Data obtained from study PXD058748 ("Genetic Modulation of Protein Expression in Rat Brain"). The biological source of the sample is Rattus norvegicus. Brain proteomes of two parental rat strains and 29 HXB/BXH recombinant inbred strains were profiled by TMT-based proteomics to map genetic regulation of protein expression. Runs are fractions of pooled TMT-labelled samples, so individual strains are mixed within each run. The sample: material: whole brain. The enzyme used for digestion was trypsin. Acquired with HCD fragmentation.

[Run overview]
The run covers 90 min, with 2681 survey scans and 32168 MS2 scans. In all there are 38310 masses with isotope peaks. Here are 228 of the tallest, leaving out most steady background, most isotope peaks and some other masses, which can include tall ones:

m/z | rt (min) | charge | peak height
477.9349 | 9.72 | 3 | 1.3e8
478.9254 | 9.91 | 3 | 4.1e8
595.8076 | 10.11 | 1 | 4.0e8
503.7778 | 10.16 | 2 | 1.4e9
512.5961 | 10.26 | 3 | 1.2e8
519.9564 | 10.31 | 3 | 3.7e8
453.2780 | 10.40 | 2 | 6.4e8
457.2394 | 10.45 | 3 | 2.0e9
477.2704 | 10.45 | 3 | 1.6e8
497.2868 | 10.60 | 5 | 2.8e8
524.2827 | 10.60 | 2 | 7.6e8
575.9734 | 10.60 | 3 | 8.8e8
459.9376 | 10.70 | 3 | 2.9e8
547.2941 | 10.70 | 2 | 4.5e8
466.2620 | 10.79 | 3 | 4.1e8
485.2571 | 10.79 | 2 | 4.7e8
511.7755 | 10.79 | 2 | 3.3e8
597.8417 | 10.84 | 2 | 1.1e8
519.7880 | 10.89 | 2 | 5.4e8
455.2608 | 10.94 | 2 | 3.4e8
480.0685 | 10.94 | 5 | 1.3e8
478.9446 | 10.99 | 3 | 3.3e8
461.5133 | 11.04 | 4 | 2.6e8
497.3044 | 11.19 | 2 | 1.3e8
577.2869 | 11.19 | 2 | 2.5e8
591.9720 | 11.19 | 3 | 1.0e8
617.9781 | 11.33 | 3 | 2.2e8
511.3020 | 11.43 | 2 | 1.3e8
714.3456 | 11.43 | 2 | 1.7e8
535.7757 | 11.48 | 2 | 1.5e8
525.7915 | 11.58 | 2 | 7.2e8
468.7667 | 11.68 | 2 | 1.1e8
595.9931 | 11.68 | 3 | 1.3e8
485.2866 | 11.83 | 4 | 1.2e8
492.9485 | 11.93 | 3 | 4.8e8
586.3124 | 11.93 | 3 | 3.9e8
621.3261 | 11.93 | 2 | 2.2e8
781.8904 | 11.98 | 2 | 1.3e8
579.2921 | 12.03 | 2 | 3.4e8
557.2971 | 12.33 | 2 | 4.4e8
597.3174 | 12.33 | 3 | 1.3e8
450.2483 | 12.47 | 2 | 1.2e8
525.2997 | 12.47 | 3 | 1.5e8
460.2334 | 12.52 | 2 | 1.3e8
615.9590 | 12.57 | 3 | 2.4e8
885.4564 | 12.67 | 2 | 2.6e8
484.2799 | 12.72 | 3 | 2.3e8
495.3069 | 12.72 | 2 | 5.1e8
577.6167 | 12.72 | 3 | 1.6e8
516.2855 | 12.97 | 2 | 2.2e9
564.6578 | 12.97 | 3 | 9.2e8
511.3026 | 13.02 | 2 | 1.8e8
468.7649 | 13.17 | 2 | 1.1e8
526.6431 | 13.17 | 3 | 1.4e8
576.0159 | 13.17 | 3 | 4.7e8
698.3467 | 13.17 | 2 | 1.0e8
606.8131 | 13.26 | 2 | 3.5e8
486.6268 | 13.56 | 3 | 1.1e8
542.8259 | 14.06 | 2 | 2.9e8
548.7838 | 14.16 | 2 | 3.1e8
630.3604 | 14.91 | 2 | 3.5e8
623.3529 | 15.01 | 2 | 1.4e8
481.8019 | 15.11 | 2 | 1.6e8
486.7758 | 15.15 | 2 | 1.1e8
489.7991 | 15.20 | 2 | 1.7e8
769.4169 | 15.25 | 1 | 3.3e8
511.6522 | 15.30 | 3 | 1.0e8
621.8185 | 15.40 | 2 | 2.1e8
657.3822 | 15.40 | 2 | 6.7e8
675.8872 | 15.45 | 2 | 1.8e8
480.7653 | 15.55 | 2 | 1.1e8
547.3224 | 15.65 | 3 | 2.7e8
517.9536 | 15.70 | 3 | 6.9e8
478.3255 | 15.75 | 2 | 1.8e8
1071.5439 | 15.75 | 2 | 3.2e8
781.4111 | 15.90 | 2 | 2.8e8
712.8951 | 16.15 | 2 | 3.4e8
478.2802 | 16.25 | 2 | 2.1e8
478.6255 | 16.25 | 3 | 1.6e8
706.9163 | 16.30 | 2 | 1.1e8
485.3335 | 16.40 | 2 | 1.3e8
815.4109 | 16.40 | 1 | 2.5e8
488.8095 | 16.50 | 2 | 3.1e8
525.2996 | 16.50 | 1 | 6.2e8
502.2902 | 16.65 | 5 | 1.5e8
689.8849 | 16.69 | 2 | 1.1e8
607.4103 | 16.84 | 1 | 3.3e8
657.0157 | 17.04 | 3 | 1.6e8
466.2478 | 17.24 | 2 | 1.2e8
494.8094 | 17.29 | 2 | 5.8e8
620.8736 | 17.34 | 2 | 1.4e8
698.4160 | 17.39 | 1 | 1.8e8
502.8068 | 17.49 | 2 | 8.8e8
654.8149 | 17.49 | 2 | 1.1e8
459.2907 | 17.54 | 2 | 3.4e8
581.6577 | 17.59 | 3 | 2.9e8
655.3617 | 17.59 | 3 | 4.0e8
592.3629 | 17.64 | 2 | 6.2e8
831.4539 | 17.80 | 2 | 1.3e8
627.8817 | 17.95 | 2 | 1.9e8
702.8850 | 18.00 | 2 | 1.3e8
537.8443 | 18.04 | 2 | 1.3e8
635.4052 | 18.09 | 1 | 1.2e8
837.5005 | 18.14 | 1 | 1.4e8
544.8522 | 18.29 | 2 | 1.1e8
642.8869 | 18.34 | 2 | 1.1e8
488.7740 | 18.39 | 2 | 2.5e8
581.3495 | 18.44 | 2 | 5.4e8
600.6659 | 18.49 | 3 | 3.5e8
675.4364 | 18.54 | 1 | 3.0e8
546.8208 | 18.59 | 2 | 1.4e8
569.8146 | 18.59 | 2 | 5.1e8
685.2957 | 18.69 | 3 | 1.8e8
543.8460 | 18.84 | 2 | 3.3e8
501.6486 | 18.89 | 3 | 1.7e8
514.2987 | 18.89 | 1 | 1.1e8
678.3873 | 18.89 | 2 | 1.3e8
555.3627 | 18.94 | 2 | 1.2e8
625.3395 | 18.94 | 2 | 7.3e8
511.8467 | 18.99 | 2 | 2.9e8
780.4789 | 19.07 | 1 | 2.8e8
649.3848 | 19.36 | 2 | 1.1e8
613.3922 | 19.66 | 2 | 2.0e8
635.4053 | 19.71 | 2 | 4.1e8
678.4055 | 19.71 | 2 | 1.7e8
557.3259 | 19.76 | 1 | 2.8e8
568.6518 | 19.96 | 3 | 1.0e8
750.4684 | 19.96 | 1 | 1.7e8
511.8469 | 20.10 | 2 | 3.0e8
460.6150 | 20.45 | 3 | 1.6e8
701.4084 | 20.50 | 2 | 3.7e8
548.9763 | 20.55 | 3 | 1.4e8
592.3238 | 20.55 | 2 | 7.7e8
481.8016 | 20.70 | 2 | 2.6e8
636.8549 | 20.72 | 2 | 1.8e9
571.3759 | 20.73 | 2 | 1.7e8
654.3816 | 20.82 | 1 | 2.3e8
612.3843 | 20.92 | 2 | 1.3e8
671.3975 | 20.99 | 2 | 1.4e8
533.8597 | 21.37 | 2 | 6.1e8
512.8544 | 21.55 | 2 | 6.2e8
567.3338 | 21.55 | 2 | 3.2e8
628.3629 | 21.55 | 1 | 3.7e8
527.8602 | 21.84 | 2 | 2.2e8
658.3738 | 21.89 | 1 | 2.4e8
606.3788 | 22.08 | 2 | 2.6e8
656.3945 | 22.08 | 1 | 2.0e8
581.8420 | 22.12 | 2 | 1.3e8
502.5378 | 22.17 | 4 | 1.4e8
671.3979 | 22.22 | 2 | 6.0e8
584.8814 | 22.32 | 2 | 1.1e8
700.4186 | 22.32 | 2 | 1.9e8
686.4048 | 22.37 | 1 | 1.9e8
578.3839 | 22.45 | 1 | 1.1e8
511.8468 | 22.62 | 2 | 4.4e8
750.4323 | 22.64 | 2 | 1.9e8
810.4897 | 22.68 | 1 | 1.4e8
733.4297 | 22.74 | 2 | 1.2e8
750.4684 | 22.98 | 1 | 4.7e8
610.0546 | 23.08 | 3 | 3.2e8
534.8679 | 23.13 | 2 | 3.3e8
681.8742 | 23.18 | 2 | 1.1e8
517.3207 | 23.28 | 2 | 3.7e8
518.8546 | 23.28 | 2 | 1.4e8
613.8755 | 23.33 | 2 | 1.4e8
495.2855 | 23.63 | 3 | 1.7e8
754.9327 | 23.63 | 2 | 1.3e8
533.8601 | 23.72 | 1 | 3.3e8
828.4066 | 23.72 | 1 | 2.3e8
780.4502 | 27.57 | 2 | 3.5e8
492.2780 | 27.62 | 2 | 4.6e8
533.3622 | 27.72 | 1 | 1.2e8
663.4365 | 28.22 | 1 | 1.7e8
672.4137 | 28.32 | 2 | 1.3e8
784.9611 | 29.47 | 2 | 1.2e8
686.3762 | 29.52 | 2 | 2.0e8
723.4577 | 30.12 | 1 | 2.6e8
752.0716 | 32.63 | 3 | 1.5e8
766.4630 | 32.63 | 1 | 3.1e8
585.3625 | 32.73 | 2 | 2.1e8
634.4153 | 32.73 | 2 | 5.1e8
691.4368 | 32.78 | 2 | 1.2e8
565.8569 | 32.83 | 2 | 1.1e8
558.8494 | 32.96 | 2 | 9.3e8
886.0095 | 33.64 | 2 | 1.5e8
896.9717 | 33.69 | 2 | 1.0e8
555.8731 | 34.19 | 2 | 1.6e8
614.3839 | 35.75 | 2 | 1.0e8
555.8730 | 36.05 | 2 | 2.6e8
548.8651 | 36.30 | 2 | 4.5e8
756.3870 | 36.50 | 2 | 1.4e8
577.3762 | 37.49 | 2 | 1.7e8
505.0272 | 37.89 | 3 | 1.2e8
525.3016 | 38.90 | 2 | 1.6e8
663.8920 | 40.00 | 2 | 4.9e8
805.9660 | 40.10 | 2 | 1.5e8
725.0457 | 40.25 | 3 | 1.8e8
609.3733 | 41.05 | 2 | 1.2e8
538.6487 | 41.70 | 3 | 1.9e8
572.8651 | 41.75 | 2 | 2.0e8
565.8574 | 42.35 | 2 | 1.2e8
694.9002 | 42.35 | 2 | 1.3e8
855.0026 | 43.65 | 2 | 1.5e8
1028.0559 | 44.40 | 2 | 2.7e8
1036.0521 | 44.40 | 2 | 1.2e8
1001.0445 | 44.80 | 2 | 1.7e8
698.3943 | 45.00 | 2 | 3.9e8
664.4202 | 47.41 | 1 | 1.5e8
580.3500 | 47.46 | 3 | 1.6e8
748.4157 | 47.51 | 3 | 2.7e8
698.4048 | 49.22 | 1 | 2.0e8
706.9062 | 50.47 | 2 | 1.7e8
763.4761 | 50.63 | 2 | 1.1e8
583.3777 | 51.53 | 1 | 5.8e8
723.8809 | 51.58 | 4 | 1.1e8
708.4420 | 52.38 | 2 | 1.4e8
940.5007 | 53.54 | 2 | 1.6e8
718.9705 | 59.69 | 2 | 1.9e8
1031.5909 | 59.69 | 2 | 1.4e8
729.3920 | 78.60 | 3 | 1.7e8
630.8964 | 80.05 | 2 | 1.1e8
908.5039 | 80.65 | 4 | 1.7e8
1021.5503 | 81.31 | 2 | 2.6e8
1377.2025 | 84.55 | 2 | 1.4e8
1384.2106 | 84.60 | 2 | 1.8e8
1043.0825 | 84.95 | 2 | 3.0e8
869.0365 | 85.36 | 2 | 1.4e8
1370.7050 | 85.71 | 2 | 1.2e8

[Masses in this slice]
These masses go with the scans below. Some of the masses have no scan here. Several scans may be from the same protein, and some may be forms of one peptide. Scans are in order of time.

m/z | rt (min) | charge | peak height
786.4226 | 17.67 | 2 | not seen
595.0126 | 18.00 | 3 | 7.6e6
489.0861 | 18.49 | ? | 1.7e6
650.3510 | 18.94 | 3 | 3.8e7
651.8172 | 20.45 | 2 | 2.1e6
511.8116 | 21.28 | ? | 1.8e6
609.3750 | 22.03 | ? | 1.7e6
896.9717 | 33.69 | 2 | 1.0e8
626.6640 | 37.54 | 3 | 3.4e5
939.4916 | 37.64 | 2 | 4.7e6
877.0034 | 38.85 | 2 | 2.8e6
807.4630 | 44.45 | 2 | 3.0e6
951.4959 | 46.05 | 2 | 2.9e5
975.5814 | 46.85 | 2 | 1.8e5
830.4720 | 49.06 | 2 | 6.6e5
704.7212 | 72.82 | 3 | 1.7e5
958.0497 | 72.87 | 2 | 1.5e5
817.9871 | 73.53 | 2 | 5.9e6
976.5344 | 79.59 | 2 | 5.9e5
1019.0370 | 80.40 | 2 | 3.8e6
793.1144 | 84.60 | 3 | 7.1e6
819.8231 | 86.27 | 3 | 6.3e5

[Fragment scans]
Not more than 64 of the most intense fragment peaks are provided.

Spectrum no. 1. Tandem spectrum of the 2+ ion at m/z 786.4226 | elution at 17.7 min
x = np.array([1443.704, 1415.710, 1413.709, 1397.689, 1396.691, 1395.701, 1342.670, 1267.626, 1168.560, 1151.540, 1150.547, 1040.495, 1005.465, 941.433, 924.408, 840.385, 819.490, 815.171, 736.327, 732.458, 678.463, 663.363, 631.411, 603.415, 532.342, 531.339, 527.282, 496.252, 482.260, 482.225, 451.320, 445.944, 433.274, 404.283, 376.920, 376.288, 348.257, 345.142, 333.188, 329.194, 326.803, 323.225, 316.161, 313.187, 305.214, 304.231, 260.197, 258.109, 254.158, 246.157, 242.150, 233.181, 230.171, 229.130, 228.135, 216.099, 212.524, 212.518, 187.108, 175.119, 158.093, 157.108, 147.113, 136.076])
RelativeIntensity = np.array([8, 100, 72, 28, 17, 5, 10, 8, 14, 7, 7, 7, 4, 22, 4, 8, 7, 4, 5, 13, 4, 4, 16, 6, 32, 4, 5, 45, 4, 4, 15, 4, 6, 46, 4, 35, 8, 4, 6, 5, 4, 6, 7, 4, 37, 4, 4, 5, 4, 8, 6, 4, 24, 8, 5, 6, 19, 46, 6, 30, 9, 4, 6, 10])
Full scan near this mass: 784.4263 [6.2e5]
Putative peptide: (tmtpro)-VQVTSQEYSAR, probability 99%
Ions assigned:
Y immonium: 136.08
y1-H2O: 157.11
y1-NH3: 158.09
y1: 175.12
internal SQ: 216.10
internal QV: 228.14
y2-NH3: 229.13
y2: 246.16
internal QE: 258.11
cleaved tag: 305.21
y3-NH3: 316.16
y3: 333.19
internal SQE: 345.14
a1: 376.29
b1: 404.28
y4: 496.25
b2: 532.34
a3: 603.42
b3: 631.41
b4: 732.46
y6-NH3: 736.33
b5: 819.49
y7: 840.39
y8-NH3: 924.41
y8: 941.43
y9: 1040.50
y10-H2O: 1150.55
y10-NH3: 1151.54
y10: 1168.56

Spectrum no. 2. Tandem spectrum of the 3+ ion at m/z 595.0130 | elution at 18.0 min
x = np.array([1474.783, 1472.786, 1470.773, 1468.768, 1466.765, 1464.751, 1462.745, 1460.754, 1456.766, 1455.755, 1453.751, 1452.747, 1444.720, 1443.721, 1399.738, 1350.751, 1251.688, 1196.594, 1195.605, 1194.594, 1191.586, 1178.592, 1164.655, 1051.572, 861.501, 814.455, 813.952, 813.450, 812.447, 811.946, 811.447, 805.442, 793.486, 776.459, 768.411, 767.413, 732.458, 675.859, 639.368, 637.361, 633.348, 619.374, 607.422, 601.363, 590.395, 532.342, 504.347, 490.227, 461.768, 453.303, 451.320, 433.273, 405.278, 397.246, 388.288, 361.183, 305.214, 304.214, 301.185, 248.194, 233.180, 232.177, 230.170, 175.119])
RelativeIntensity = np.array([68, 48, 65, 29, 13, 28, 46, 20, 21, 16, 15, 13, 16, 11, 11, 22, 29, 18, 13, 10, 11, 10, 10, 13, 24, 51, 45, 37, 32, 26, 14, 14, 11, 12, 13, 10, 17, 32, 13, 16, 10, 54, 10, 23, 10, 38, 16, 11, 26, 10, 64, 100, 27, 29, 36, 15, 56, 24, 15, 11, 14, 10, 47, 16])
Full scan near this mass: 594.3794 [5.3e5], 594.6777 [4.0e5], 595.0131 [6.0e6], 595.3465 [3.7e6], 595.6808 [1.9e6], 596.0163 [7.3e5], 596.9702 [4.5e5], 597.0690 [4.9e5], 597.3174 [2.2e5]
Putative peptide: (tmtpro)-QVSIEEGERK(tmtpro), probability 99%
Ions assigned:
y2++: 304.21
cleaved tag: 305.21
y4++: 397.25
a1: 405.28
b1: 433.27
y1: 451.32
y5++: 461.77
a2: 504.35
b2: 532.34
y2-NH3: 590.40
b3-H2O: 601.36
y2: 607.42
b3: 619.37
b4: 732.46
y4-NH3: 776.46
y4: 793.49
b5: 861.50
y6: 1051.57
y7: 1164.66
y8: 1251.69
y9: 1350.75

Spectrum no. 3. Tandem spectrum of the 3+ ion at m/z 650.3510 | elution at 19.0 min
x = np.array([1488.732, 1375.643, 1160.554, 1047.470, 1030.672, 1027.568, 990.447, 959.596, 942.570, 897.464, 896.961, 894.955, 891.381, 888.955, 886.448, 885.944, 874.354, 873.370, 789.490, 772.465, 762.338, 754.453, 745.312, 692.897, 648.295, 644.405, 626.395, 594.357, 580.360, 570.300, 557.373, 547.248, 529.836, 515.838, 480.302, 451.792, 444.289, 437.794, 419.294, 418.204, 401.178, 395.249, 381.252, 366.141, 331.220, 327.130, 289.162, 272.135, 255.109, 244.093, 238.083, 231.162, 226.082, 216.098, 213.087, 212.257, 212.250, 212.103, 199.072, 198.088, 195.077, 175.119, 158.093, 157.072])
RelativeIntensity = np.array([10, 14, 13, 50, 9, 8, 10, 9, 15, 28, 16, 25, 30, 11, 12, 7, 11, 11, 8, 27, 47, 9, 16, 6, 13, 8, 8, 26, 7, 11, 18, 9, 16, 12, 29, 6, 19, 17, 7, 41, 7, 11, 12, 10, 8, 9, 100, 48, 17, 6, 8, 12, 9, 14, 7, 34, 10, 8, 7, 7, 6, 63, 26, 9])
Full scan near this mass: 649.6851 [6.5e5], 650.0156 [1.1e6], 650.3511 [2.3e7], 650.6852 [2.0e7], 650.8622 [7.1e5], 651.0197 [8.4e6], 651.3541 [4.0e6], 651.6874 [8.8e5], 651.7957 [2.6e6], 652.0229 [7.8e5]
Putative peptide: (tmtpro)-RLSQIGVENTEENR, probability 99%
Ions assigned:
y1-NH3: 158.09
y1: 175.12
internal SQ-H2O: 198.09
internal SQ: 216.10
internal EN-H2O: 226.08
b1++: 231.16
internal EN: 244.09
y2-NH3: 272.14
y2: 289.16
b3++: 331.22
b4++: 395.25
y3-NH3: 401.18
y3: 418.20
b5++: 451.79
b6++: 480.30
b7++: 529.84
y4: 547.25
b2-NH3: 557.37
b8++: 594.36
b3-NH3: 644.41
y5: 648.30
b10-H2O++: 692.90
y6-NH3: 745.31
y6: 762.34
b4-NH3: 772.47
b4: 789.49
y7-H2O: 873.37
y7-NH3: 874.35
y7: 891.38
b6-NH3: 942.57
b6: 959.60
y8: 990.45
y9: 1047.47
y10: 1160.55
y12: 1375.64
y13: 1488.73

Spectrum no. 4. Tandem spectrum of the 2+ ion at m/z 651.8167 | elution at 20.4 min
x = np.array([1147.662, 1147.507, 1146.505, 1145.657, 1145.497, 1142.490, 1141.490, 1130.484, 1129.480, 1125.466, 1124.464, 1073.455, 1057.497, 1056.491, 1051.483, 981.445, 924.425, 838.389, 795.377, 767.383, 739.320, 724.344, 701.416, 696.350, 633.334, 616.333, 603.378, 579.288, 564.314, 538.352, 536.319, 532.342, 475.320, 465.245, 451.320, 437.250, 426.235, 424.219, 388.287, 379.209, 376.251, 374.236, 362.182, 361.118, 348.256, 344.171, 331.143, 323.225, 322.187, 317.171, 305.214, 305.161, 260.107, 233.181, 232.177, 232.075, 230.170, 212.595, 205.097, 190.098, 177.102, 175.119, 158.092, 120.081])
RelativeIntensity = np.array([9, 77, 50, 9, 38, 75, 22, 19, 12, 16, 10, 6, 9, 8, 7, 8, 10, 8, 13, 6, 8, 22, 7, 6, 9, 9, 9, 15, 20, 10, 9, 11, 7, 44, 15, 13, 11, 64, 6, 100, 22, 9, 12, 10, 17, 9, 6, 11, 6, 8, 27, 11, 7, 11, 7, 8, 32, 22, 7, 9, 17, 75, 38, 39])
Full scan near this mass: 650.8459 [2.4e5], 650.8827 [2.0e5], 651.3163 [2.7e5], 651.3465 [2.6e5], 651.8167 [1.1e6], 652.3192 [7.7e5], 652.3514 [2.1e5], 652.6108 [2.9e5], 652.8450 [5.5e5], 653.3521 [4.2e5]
Putative peptide: (tmtpro)-C(cam)VC(cam)AEGFR, probability 99%
Ions assigned:
F immonium: 120.08
y1-NH3: 158.09
y1: 175.12
y2-NH3: 305.16
cleaved tag: 305.21
y2: 322.19
internal VC(cam)A: 331.14
internal C(cam)AE: 361.12
y3-NH3: 362.18
y3: 379.21
a1: 437.25
b1: 465.25
a2: 536.32
b2: 564.31
y5: 579.29
a3: 696.35
b3: 724.34
y6: 739.32
a4: 767.38
b4: 795.38
y7: 838.39
b5: 924.43
b6: 981.45

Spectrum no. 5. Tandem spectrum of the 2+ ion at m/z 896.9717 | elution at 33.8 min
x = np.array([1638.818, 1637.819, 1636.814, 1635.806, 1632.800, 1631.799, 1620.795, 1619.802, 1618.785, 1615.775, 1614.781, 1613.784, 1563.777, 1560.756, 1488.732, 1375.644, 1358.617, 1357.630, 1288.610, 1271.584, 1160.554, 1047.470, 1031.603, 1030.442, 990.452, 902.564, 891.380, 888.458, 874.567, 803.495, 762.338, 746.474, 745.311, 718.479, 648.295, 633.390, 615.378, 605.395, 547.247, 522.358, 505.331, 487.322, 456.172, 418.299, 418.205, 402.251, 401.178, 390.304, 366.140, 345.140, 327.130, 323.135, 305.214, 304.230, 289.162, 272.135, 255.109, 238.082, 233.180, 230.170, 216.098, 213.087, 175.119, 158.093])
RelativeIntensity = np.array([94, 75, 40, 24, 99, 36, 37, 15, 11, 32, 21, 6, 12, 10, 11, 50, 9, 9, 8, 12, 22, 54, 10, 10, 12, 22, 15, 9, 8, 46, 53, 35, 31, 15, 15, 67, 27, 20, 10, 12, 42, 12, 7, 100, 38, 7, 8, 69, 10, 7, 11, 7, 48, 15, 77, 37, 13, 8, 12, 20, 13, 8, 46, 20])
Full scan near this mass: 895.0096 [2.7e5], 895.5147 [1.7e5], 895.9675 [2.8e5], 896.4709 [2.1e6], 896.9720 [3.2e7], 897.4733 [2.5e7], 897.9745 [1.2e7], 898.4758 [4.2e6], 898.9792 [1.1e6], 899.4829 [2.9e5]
Compared with scan 3, this peptide measures about 156.10 Da lighter. Shared peaks include scan 3's y4, y5, y6, y7, y8, y9, y10 and y12. Moved by the same mass: that scan's b4 to 633.39 (b3 here), b6 to 803.50 (b5 here).
Putative peptide: (tmtpro)-LSQIGVENTEENR, probability 99%
Ions assigned:
y1-NH3: 158.09
y1: 175.12
internal SQ: 216.10
y2-NH3: 272.14
y2: 289.16
cleaved tag: 305.21
internal ENT-H2O: 327.13
internal ENT: 345.14
a1: 390.30
y3-NH3: 401.18
y3: 418.21
b1: 418.30
b2-H2O: 487.32
b2: 505.33
y4: 547.25
a3: 605.40
b3-H2O: 615.38
b3: 633.39
y5: 648.30
a4: 718.48
y6-NH3: 745.31
b4: 746.47
y6: 762.34
b5: 803.50
a6: 874.57
precursor-NH3++: 888.46
y7: 891.38
b6: 902.56
y8: 990.45
y9-NH3: 1030.44
b7: 1031.60
y9: 1047.47
y10: 1160.55
y11-NH3: 1271.58
y11: 1288.61
y12-H2O: 1357.63
y12-NH3: 1358.62
y12: 1375.64

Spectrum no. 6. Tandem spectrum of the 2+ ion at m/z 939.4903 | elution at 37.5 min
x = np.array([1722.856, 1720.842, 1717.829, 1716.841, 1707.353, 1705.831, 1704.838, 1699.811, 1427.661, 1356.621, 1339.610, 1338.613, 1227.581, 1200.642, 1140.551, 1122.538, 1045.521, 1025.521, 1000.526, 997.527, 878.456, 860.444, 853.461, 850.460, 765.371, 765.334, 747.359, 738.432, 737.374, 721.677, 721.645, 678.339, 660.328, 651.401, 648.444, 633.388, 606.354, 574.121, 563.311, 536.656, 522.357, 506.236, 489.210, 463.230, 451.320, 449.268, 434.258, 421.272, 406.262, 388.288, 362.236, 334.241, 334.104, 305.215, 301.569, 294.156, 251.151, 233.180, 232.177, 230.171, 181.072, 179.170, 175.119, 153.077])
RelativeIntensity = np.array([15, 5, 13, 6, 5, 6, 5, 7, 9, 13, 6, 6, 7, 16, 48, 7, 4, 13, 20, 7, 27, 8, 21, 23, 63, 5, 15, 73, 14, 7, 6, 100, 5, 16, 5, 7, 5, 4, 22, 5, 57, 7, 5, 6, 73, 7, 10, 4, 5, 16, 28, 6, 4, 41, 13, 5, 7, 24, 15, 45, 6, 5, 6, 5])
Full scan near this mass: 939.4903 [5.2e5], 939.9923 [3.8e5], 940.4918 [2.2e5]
Putative peptide: (tmtpro)-GSNDSIFDSEAK(tmtpro), probability 99%
Ions assigned:
cleaved tag: 305.22
a1: 334.24
b1: 362.24
a2: 421.27
b2: 449.27
y1: 451.32
y2: 522.36
b3: 563.31
y3-H2O: 633.39
y3: 651.40
b4-H2O: 660.33
b4: 678.34
a5: 737.37
y4: 738.43
b5-H2O: 747.36
b5: 765.37
a6: 850.46
y5: 853.46
b6-H2O: 860.44
b6: 878.46
a7: 997.53
y6: 1000.53
b7: 1025.52
b8-H2O: 1122.54
b8: 1140.55
y8: 1200.64
b9: 1227.58
b10-H2O: 1338.61
b10-NH3: 1339.61
b10: 1356.62
b11: 1427.66

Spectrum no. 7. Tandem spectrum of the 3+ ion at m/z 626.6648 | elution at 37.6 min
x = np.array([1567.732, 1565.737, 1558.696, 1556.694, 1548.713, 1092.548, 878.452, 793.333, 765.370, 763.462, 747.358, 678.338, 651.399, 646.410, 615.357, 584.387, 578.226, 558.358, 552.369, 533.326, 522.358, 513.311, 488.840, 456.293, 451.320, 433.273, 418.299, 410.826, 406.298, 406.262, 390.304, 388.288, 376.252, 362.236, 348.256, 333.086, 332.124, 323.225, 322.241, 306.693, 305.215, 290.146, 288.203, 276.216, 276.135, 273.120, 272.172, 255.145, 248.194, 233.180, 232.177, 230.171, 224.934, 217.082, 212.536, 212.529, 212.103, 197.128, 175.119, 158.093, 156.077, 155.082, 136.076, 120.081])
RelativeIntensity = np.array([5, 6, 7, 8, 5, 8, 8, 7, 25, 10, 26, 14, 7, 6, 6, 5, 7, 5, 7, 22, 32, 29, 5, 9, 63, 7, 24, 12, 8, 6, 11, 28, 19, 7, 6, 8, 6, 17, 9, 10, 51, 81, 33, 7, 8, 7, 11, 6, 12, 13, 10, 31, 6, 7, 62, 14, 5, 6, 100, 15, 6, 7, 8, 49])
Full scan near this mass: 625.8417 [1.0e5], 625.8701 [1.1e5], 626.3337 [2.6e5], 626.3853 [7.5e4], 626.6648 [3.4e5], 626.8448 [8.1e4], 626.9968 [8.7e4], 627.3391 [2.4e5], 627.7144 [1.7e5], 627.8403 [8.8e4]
Same neutral mass as scan 6, at another charge and at about the same time. Shared peaks include that scan's b1, b4, b5, b6, y1, y2 and y3.
Putative peptide: (tmtpro)-GSNDSIFDSEAK(tmtpro), probability 99%
Ions assigned:
F immonium: 120.08
cleaved tag: 305.22
b1: 362.24
y1: 451.32
y2: 522.36
y3: 651.40
b4: 678.34
b5-H2O: 747.36
b5: 765.37
b6: 878.45

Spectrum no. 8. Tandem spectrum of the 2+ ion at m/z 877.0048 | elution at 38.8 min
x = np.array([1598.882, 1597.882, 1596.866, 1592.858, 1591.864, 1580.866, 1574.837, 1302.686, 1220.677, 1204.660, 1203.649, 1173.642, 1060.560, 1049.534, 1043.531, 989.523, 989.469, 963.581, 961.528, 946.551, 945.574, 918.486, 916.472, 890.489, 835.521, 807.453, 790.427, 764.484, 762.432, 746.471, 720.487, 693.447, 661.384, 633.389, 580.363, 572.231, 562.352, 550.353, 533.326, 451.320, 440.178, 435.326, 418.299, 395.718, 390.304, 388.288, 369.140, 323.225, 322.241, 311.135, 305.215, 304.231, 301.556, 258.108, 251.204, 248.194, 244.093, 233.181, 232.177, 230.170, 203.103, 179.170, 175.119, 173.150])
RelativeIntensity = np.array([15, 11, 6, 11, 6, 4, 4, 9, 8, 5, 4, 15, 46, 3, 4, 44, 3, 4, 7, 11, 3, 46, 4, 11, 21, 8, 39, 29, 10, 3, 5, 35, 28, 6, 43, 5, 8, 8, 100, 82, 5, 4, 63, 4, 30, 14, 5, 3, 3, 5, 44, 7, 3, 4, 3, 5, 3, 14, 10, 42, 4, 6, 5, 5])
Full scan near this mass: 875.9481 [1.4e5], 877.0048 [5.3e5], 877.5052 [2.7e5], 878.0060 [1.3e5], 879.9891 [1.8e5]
Putative peptide: (tmtpro)-LDQEQAALEK(tmtpro), probability 99%
Ions assigned:
internal DQ: 244.09
internal QE: 258.11
cleaved tag: 305.22
a1: 390.30
b1: 418.30
y1: 451.32
b2: 533.33
y2-H2O: 562.35
y2: 580.36
a3: 633.39
b3: 661.38
y3: 693.45
y4-H2O: 746.47
a4: 762.43
y4: 764.48
b4: 790.43
y5: 835.52
a5: 890.49
b5: 918.49
y6-H2O: 945.57
y6-NH3: 946.55
a6: 961.53
y6: 963.58
b6: 989.52
b7-NH3: 1043.53
b7: 1060.56
b8: 1173.64
y8-NH3: 1203.65
y8-NH3 13C: 1204.66
y8: 1220.68
b9: 1302.69

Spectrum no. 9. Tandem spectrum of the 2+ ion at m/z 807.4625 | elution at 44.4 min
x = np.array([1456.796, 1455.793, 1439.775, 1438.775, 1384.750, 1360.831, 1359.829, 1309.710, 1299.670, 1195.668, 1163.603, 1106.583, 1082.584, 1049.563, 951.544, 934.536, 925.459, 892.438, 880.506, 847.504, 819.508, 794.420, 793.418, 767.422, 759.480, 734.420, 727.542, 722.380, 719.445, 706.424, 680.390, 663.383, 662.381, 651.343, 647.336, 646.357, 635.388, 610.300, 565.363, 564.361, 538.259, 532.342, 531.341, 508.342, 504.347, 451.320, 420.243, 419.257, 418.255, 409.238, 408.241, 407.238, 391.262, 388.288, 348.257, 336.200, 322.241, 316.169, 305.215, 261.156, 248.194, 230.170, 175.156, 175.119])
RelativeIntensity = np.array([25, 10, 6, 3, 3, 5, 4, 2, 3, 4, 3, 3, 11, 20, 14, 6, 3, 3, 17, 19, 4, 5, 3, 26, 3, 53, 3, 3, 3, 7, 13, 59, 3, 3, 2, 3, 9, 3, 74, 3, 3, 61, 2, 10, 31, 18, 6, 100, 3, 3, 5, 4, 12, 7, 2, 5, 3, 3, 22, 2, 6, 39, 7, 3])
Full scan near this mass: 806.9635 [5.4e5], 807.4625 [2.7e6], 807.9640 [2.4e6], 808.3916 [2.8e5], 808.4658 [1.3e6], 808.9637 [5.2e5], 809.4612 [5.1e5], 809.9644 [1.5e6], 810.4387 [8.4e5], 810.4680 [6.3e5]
Putative peptide: (tmtpro)-NIMALSDGGK(tmtpro), probability 99%
Ions assigned:
cleaved tag: 305.22
internal IMA: 316.17
a1: 391.26
b1: 419.26
y1: 451.32
a2: 504.35
y2: 508.34
b2: 532.34
y3: 565.36
a3: 635.39
b3-NH3: 646.36
y4-H2O: 662.38
b3: 663.38
y4: 680.39
a4: 706.42
b4: 734.42
y5: 767.42
a5: 819.51
b5: 847.50
y6: 880.51
b6: 934.54
y7: 951.54
b7: 1049.56
y8: 1082.58
b8: 1106.58
b9: 1163.60
y9: 1195.67

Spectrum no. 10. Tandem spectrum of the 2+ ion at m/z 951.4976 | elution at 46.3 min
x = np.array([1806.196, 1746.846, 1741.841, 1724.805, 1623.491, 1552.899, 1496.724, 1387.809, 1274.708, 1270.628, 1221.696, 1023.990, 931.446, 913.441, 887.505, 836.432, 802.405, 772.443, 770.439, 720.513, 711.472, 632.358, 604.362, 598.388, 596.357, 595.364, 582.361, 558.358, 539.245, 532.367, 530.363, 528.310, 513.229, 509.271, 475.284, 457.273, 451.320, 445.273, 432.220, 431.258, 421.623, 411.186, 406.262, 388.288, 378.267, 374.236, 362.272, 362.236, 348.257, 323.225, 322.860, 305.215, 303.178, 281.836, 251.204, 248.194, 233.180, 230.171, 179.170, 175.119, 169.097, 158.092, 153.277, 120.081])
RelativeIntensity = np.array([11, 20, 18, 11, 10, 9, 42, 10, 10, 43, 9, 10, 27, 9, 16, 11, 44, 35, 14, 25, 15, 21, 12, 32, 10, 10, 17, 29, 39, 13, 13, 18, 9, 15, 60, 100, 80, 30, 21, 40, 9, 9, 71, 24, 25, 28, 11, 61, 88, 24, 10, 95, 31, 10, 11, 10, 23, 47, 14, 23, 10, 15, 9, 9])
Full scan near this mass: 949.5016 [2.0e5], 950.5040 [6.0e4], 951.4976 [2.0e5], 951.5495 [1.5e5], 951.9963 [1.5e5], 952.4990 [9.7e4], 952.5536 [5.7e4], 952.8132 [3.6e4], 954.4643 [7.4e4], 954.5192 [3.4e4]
Putative peptide: (tmtpro)-TPEPLEEGLAEEAGR, probability 99%
Ions assigned:
y1-NH3: 158.09
y1: 175.12
y3: 303.18
cleaved tag: 305.22
a1: 378.27
b1: 406.26
y4: 432.22
a3: 604.36
b3: 632.36
y8: 802.41
y9-H2O: 913.44
y9: 931.45
y12: 1270.63
y14: 1496.72

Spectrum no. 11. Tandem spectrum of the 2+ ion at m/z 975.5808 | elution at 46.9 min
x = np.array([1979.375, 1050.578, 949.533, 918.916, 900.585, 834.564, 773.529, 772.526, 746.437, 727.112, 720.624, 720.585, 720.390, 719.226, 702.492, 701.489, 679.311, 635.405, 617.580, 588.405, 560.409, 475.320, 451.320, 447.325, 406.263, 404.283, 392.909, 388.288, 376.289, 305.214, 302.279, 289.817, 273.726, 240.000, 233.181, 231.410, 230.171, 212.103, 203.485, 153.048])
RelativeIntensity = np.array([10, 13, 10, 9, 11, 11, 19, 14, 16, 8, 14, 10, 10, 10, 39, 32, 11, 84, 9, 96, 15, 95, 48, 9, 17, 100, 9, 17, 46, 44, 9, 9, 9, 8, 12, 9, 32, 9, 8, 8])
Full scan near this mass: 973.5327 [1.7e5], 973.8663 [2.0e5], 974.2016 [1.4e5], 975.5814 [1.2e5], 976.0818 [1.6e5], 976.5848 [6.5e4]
Putative peptide: (tmtpro)-VALIAQTGEQPSK(tmtpro), probability 99%
Ions assigned:
cleaved tag: 305.21
a1: 376.29
b1: 404.28
a2: 447.33
y1: 451.32
b2: 475.32
a3: 560.41
b3: 588.41
y3: 635.41
b4: 701.49
y4-NH3: 746.44
b5: 772.53
b6: 900.59
y6: 949.53
y7: 1050.58

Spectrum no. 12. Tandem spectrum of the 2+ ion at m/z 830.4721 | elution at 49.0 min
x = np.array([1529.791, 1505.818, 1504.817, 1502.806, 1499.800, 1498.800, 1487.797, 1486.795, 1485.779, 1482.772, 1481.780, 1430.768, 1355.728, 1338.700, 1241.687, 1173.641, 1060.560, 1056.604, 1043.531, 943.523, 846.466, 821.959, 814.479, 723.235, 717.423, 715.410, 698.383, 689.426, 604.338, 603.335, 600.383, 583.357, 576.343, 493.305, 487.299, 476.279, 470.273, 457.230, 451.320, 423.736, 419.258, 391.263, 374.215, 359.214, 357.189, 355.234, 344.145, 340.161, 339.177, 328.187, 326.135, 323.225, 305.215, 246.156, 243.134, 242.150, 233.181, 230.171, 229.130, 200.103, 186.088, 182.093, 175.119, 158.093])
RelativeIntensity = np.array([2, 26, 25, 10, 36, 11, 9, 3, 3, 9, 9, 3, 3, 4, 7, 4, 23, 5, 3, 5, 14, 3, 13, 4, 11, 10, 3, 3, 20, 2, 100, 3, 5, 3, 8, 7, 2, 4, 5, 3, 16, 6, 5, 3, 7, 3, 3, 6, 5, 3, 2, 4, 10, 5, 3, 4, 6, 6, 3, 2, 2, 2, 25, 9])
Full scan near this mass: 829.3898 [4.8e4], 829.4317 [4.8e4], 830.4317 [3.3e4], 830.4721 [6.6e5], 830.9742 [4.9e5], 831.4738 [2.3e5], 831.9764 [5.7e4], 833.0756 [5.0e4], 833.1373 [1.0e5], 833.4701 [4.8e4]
Putative peptide: (tmtpro)-NGQLEVDIIQAR, probability 99%
Ions assigned:
y1-NH3: 158.09
y1: 175.12
internal GQ: 186.09
internal QA: 200.10
y2-NH3: 229.13
internal QL: 242.15
internal LE: 243.13
y2: 246.16
cleaved tag: 305.22
internal EVD-H2O: 326.14
internal VDI: 328.19
internal EVD: 344.15
internal IIQ: 355.23
y3-NH3: 357.19
y3: 374.22
a1: 391.26
b1: 419.26
internal LEVD: 457.23
y4-NH3: 470.27
b2: 476.28
y4: 487.30
a3: 576.34
y5-NH3: 583.36
y5: 600.38
b3: 604.34
a4: 689.43
y6-NH3: 698.38
y6: 715.41
b4: 717.42
y7: 814.48
precursor-NH3++: 821.96
b5: 846.47
y8: 943.52
b7-NH3: 1043.53
y9: 1056.60
b7: 1060.56
b8: 1173.64
y11: 1241.69

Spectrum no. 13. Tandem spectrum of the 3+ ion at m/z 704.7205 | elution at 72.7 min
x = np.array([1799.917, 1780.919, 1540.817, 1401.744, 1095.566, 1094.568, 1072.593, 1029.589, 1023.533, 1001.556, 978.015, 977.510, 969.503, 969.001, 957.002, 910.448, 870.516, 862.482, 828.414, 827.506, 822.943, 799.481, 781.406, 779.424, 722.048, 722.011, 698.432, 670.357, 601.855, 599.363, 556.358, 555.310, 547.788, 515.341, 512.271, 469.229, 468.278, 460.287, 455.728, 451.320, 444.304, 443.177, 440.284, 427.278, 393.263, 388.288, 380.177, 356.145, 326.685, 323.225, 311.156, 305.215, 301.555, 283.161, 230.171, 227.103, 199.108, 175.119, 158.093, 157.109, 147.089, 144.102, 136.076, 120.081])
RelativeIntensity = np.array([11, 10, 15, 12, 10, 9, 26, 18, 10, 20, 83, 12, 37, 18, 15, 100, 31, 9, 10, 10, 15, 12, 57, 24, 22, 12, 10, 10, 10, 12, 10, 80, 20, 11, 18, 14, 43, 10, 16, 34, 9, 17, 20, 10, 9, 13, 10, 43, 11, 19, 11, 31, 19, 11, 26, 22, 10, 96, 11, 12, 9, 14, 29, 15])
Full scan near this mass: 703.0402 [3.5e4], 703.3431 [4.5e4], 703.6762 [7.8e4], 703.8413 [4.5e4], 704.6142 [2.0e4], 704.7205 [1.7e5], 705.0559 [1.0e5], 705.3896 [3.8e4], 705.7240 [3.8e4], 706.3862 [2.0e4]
Putative peptide: (tmtpro)-YSPEEIAMATVTALRR, probability 99%
Ions assigned:
Y immonium: 136.08
y1-H2O: 157.11
y1-NH3: 158.09
y1: 175.12
internal PE-CO: 199.11
internal PE: 227.10
cleaved tag: 305.22
internal PEE: 356.15
y3-NH3: 427.28
a1: 440.28
internal SPEE: 443.18
y3: 444.30
b1: 468.28
internal PEEI: 469.23
y4: 515.34
b2: 555.31
y5-NH3: 599.36
y11++: 601.86
y6-NH3: 698.43
y14++: 779.42
b4: 781.41
y7-NH3: 799.48
y15++: 822.94
y8-NH3: 870.52
b5: 910.45
y9-NH3: 1001.56
b6: 1023.53
y10-NH3: 1072.59
b7: 1094.57
b7 13C: 1095.57
y14-NH3: 1540.82

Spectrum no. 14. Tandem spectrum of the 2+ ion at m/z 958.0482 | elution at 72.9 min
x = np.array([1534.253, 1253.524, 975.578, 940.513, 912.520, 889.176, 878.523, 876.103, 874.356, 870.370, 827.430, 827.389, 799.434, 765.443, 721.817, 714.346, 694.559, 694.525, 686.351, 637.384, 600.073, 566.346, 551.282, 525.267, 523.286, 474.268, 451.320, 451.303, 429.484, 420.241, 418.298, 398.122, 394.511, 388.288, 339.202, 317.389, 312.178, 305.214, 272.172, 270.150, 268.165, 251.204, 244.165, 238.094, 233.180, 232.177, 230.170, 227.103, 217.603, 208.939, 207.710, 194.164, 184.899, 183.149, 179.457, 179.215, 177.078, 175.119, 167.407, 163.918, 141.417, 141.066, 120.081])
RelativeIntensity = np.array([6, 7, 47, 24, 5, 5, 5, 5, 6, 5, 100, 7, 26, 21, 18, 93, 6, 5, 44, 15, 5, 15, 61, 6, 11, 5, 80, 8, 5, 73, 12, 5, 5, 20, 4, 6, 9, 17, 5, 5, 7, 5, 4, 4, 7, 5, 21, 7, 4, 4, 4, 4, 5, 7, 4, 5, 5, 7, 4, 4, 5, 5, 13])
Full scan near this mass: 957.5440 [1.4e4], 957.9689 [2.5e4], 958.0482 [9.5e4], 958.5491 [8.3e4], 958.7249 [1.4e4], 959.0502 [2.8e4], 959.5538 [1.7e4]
Putative peptide: (tmtpro)-DMYLIPLGAADK(tmtpro), probability 99%
Ions assigned:
internal PLG: 268.17
cleaved tag: 305.21
internal PLGA: 339.20
b1: 420.24
y1: 451.32
a2: 523.29
internal PLGAAD: 525.27
b2: 551.28
y2: 566.35
y3: 637.38
a3: 686.35
b3: 714.35
y5: 765.44
a4: 799.43
b4: 827.43
y6: 878.52
a5: 912.52
b5: 940.51
y7: 975.58

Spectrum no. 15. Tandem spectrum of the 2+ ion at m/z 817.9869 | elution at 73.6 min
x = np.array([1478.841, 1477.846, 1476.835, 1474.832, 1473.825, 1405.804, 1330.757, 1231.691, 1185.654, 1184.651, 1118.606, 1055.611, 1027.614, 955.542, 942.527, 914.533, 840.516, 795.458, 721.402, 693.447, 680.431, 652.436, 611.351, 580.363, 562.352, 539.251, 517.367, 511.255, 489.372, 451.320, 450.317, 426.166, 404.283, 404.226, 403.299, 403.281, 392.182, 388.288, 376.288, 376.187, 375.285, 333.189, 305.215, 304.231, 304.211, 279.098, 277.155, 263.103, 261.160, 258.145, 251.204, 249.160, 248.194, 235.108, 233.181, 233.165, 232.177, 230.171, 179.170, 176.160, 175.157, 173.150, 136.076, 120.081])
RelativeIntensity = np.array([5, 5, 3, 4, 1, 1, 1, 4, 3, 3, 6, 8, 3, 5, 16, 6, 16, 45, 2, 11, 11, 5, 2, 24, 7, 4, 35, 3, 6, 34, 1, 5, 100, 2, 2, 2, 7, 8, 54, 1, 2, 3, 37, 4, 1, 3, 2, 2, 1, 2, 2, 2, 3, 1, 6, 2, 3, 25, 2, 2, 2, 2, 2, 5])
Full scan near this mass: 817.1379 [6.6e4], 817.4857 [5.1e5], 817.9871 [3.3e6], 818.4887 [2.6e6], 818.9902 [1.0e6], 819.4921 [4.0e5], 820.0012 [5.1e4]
Putative peptide: (tmtpro)-VIYDFIEK(tmtpro), probability 99%
Ions assigned:
F immonium: 120.08
Y immonium: 136.08
internal FI-CO: 233.17
internal DF-CO: 235.11
internal IY-CO: 249.16
internal FI: 261.16
internal DF: 263.10
internal IY: 277.16
internal YD: 279.10
cleaved tag: 305.22
internal DFI: 376.19
a1: 376.29
internal IYD: 392.18
b1: 404.28
internal YDF: 426.17
y1: 451.32
a2: 489.37
b2: 517.37
internal IYDF: 539.25
y2-H2O: 562.35
y2: 580.36
a3: 652.44
b3: 680.43
y3: 693.45
b4: 795.46
y4: 840.52
a5: 914.53
b5: 942.53
y5: 955.54
a6: 1027.61
b6: 1055.61
y6: 1118.61
b7: 1184.65
b7 13C: 1185.65
y7: 1231.69

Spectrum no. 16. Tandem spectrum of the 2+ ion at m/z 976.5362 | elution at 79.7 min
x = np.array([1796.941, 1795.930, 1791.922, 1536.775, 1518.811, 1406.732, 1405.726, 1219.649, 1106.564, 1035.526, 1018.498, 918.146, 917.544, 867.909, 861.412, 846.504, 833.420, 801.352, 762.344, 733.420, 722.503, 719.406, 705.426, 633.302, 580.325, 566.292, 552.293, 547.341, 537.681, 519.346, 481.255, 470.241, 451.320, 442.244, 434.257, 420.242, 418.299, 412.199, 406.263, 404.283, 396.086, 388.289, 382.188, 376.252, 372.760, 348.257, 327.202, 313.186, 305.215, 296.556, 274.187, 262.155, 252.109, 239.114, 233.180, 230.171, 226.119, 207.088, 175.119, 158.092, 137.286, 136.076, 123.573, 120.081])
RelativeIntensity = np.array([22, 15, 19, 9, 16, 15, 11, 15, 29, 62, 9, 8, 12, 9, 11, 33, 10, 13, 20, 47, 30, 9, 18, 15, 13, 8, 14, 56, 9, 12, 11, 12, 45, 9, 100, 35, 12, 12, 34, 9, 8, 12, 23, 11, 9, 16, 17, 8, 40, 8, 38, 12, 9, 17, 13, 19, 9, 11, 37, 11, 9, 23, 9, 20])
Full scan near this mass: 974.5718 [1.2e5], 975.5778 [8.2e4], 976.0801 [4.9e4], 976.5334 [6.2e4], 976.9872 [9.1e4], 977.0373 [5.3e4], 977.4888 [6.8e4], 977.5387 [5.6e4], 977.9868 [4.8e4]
Putative peptide: (tmtpro)-EIWLAPPQFYEVR, probability 99%
Ions assigned:
F immonium: 120.08
Y immonium: 136.08
y1-NH3: 158.09
y1: 175.12
internal PQ: 226.12
y2: 274.19
cleaved tag: 305.22
a1: 406.26
b1: 434.26
internal PPQF: 470.24
a2: 519.35
b2: 547.34
y4: 566.29
internal PPQFY: 633.30
a3: 705.43
b3: 733.42
internal PPQFYE: 762.34
b4: 846.50
b5: 917.54
y8-NH3: 1018.50
y8: 1035.53
y9: 1106.56
y10: 1219.65
y11: 1405.73
y11 13C: 1406.73
y12: 1518.81

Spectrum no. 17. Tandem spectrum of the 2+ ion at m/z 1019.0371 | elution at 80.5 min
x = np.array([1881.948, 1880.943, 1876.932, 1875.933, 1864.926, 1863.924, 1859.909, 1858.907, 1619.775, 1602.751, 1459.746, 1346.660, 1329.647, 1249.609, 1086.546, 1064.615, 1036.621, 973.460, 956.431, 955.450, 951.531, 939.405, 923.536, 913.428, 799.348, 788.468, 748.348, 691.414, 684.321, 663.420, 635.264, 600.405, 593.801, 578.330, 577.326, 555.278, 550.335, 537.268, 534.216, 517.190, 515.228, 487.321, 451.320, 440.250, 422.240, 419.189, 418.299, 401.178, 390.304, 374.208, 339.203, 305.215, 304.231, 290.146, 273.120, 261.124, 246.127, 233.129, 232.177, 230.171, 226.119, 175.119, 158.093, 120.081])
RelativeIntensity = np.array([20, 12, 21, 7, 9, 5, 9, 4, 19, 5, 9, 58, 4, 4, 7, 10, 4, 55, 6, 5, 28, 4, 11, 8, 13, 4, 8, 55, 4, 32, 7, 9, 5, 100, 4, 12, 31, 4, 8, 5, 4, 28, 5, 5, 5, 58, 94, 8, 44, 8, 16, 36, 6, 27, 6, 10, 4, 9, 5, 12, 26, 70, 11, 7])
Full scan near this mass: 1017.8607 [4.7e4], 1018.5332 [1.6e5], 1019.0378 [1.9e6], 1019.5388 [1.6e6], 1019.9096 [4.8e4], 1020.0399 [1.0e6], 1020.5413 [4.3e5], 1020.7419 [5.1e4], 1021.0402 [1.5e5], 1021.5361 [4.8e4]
Putative peptide: (tmtpro)-LC(cam)LPYIPQLTDEDR, probability 99%
Ions assigned:
y1-NH3: 158.09
y1: 175.12
internal PQ: 226.12
internal PY-CO: 233.13
internal PY: 261.12
y2-NH3: 273.12
y2: 290.15
cleaved tag: 305.22
internal IPQ: 339.20
internal LPY: 374.21
a1: 390.30
y3-H2O: 401.18
b1: 418.30
y3: 419.19
internal PQLT: 440.25
y4-NH3: 517.19
y4: 534.22
a2: 550.34
internal PQLTD: 555.28
b2: 578.33
y5: 635.26
a3: 663.42
internal PQLTDE: 684.32
b3: 691.41
y6: 748.35
b4: 788.47
a5: 923.54
b5: 951.53
y8-H2O: 955.45
y8-NH3: 956.43
y8: 973.46
a6: 1036.62
b6: 1064.62
y9: 1086.55
y10: 1249.61
y11: 1346.66
y12: 1459.75
y13-NH3: 1602.75
y13: 1619.78

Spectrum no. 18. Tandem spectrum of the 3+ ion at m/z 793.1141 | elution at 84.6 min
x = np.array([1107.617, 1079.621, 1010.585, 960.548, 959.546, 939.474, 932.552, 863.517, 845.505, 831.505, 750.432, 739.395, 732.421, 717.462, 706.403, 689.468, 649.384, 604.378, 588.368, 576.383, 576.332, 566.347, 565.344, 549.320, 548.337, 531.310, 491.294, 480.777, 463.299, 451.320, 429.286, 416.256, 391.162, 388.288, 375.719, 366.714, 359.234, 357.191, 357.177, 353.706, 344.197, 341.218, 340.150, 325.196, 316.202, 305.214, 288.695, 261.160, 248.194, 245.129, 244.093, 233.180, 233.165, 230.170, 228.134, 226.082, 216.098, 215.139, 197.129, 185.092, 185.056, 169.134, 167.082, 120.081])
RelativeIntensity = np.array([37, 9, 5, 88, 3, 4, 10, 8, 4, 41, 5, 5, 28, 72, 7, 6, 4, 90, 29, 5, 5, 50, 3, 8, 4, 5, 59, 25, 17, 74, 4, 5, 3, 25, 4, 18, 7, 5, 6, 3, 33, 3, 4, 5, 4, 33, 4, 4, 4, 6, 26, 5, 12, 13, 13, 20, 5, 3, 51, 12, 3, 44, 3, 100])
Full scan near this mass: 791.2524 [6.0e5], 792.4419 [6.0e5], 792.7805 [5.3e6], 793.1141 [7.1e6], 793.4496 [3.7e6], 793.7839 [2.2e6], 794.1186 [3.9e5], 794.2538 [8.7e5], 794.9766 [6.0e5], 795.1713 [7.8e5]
Putative peptide: (tmtpro)-WLLNEFPVFITM(ox)DK(tmtpro), probability 90%
Ions assigned:
F immonium: 120.08
internal PV-CO: 169.13
internal PV: 197.13
internal IT: 215.14
internal NE-CO: 216.10
internal NE-H2O: 226.08
internal LN: 228.13
internal FI-CO: 233.17
internal NE: 244.09
internal FP: 245.13
internal FI: 261.16
cleaved tag: 305.21
y3-CH4SO++: 325.20
internal LLN: 341.22
internal FPV: 344.20
internal LNE: 357.18
y3++: 357.19
internal NEF: 391.16
y1: 451.32
a1: 463.30
b1: 491.29
y2-H2O: 548.34
y2-NH3: 549.32
y2: 566.35
a2: 576.38
b2: 604.38
y3-CH4SO: 649.38
a3: 689.47
b3: 717.46
y4-CH4SO: 750.43
b4: 831.51
y5-CH4SO: 863.52
a5: 932.55
b5: 960.55
y6-CH4SO: 1010.59
a6: 1079.62
b6: 1107.62

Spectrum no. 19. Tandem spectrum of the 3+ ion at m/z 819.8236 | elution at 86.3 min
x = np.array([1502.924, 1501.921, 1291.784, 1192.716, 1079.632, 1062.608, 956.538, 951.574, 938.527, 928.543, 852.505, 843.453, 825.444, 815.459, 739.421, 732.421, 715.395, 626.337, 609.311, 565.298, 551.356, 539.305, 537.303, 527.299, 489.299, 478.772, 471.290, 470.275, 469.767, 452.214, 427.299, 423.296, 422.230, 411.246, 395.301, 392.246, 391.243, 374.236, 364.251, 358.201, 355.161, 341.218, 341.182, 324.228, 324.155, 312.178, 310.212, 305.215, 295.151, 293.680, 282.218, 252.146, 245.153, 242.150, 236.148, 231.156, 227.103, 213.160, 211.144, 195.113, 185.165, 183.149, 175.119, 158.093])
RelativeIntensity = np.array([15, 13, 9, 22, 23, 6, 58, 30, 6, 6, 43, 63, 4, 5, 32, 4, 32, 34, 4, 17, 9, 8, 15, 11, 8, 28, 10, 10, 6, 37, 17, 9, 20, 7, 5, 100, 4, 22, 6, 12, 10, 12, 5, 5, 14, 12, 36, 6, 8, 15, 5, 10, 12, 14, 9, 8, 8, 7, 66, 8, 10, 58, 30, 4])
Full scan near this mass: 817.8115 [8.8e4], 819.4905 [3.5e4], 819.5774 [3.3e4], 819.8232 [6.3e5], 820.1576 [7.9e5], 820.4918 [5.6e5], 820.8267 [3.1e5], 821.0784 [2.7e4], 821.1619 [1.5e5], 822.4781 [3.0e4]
Putative peptide: (tmtpro)-SPPEQLPIVLQVLLSQVHR, probability 99%
Ions assigned:
y1-NH3: 158.09
y1: 175.12
internal LP-CO: 183.15
internal IV-CO: 185.17
internal PP: 195.11
internal LP: 211.14
internal IV: 213.16
internal PE: 227.10
internal QL: 242.15
y2-NH3: 295.15
cleaved tag: 305.22
internal PIV: 310.21
y2: 312.18
internal PPE: 324.16
internal LPI: 324.23
internal VLQ: 341.22
internal PEQ: 355.16
a1: 364.25
b1: 392.25
y3: 411.25
internal LPIV: 423.30
internal PPEQ: 452.21
b2-H2O: 471.29
b2: 489.30
y4: 539.31
internal PIVLQ: 551.36
internal PPEQL: 565.30
y5-NH3: 609.31
y5: 626.34
b4: 715.40
y6: 739.42
a5: 815.46
b5-H2O: 825.44
b5: 843.45
y7: 852.51
a6: 928.54
b6-H2O: 938.53
y8: 951.57
b6: 956.54
y9-NH3: 1062.61
y9: 1079.63
y10: 1192.72
y11: 1291.78
y13: 1501.92
y13 13C: 1502.92

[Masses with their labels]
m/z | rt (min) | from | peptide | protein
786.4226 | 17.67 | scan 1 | (tmtpro)-VQVTSQEYSAR | Cntn1
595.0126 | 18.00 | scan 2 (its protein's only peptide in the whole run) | (tmtpro)-QVSIEEGERK(tmtpro) | Rab6a (rests on one peptide)
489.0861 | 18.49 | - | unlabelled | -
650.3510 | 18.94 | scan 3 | (tmtpro)-RLSQIGVENTEENR | Aldoc
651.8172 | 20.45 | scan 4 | (tmtpro)-C(cam)VC(cam)AEGFR | Creld1
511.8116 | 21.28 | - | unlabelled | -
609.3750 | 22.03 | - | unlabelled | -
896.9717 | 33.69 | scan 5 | (tmtpro)-LSQIGVENTEENR | Aldoc
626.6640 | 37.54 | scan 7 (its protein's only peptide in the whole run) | (tmtpro)-GSNDSIFDSEAK(tmtpro) | Pitpnc1 (rests on one peptide)
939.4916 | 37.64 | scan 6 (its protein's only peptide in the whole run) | (tmtpro)-GSNDSIFDSEAK(tmtpro) | Pitpnc1 (rests on one peptide)
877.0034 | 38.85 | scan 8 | (tmtpro)-LDQEQAALEK(tmtpro) | Ccdc93
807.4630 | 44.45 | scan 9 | (tmtpro)-NIMALSDGGK(tmtpro) | Calb1
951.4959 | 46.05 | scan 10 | (tmtpro)-TPEPLEEGLAEEAGR | Carmil1
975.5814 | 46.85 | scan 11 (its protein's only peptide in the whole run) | (tmtpro)-VALIAQTGEQPSK(tmtpro) | Epb42 (rests on one peptide)
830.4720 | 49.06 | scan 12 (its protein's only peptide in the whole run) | (tmtpro)-NGQLEVDIIQAR | Rims4 (rests on one peptide)
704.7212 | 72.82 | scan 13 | (tmtpro)-YSPEEIAMATVTALRR | Aldoc
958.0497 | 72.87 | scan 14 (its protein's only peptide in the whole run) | (tmtpro)-DMYLIPLGAADK(tmtpro) | Phf3 (rests on one peptide)
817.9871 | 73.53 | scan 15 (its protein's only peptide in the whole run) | (tmtpro)-VIYDFIEK(tmtpro) | Wasl (rests on one peptide)
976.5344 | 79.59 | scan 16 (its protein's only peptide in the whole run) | (tmtpro)-EIWLAPPQFYEVR | Nudt19 (rests on one peptide)
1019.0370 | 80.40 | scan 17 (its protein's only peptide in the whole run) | (tmtpro)-LC(cam)LPYIPQLTDEDR | a variant or close relative of Efr3a (rests on one peptide)
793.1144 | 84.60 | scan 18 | (tmtpro)-WLLNEFPVFITM(ox)DK(tmtpro) | Cntn1
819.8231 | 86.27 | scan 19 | (tmtpro)-SPPEQLPIVLQVLLSQVHR | Rptor

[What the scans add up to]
- Scans 1 and 18: 2 peptides of Contactin-1 (Cntn1, Q63198). These scans cover residues 172-185 and 859-869 of its 1021 residues.
- Scans 3, 5 and 13: 3 peptides of Fructose-bisphosphate aldolase C (Aldoc, P09117). These scans cover residues 43-56 and 244-259 of its 363 residues.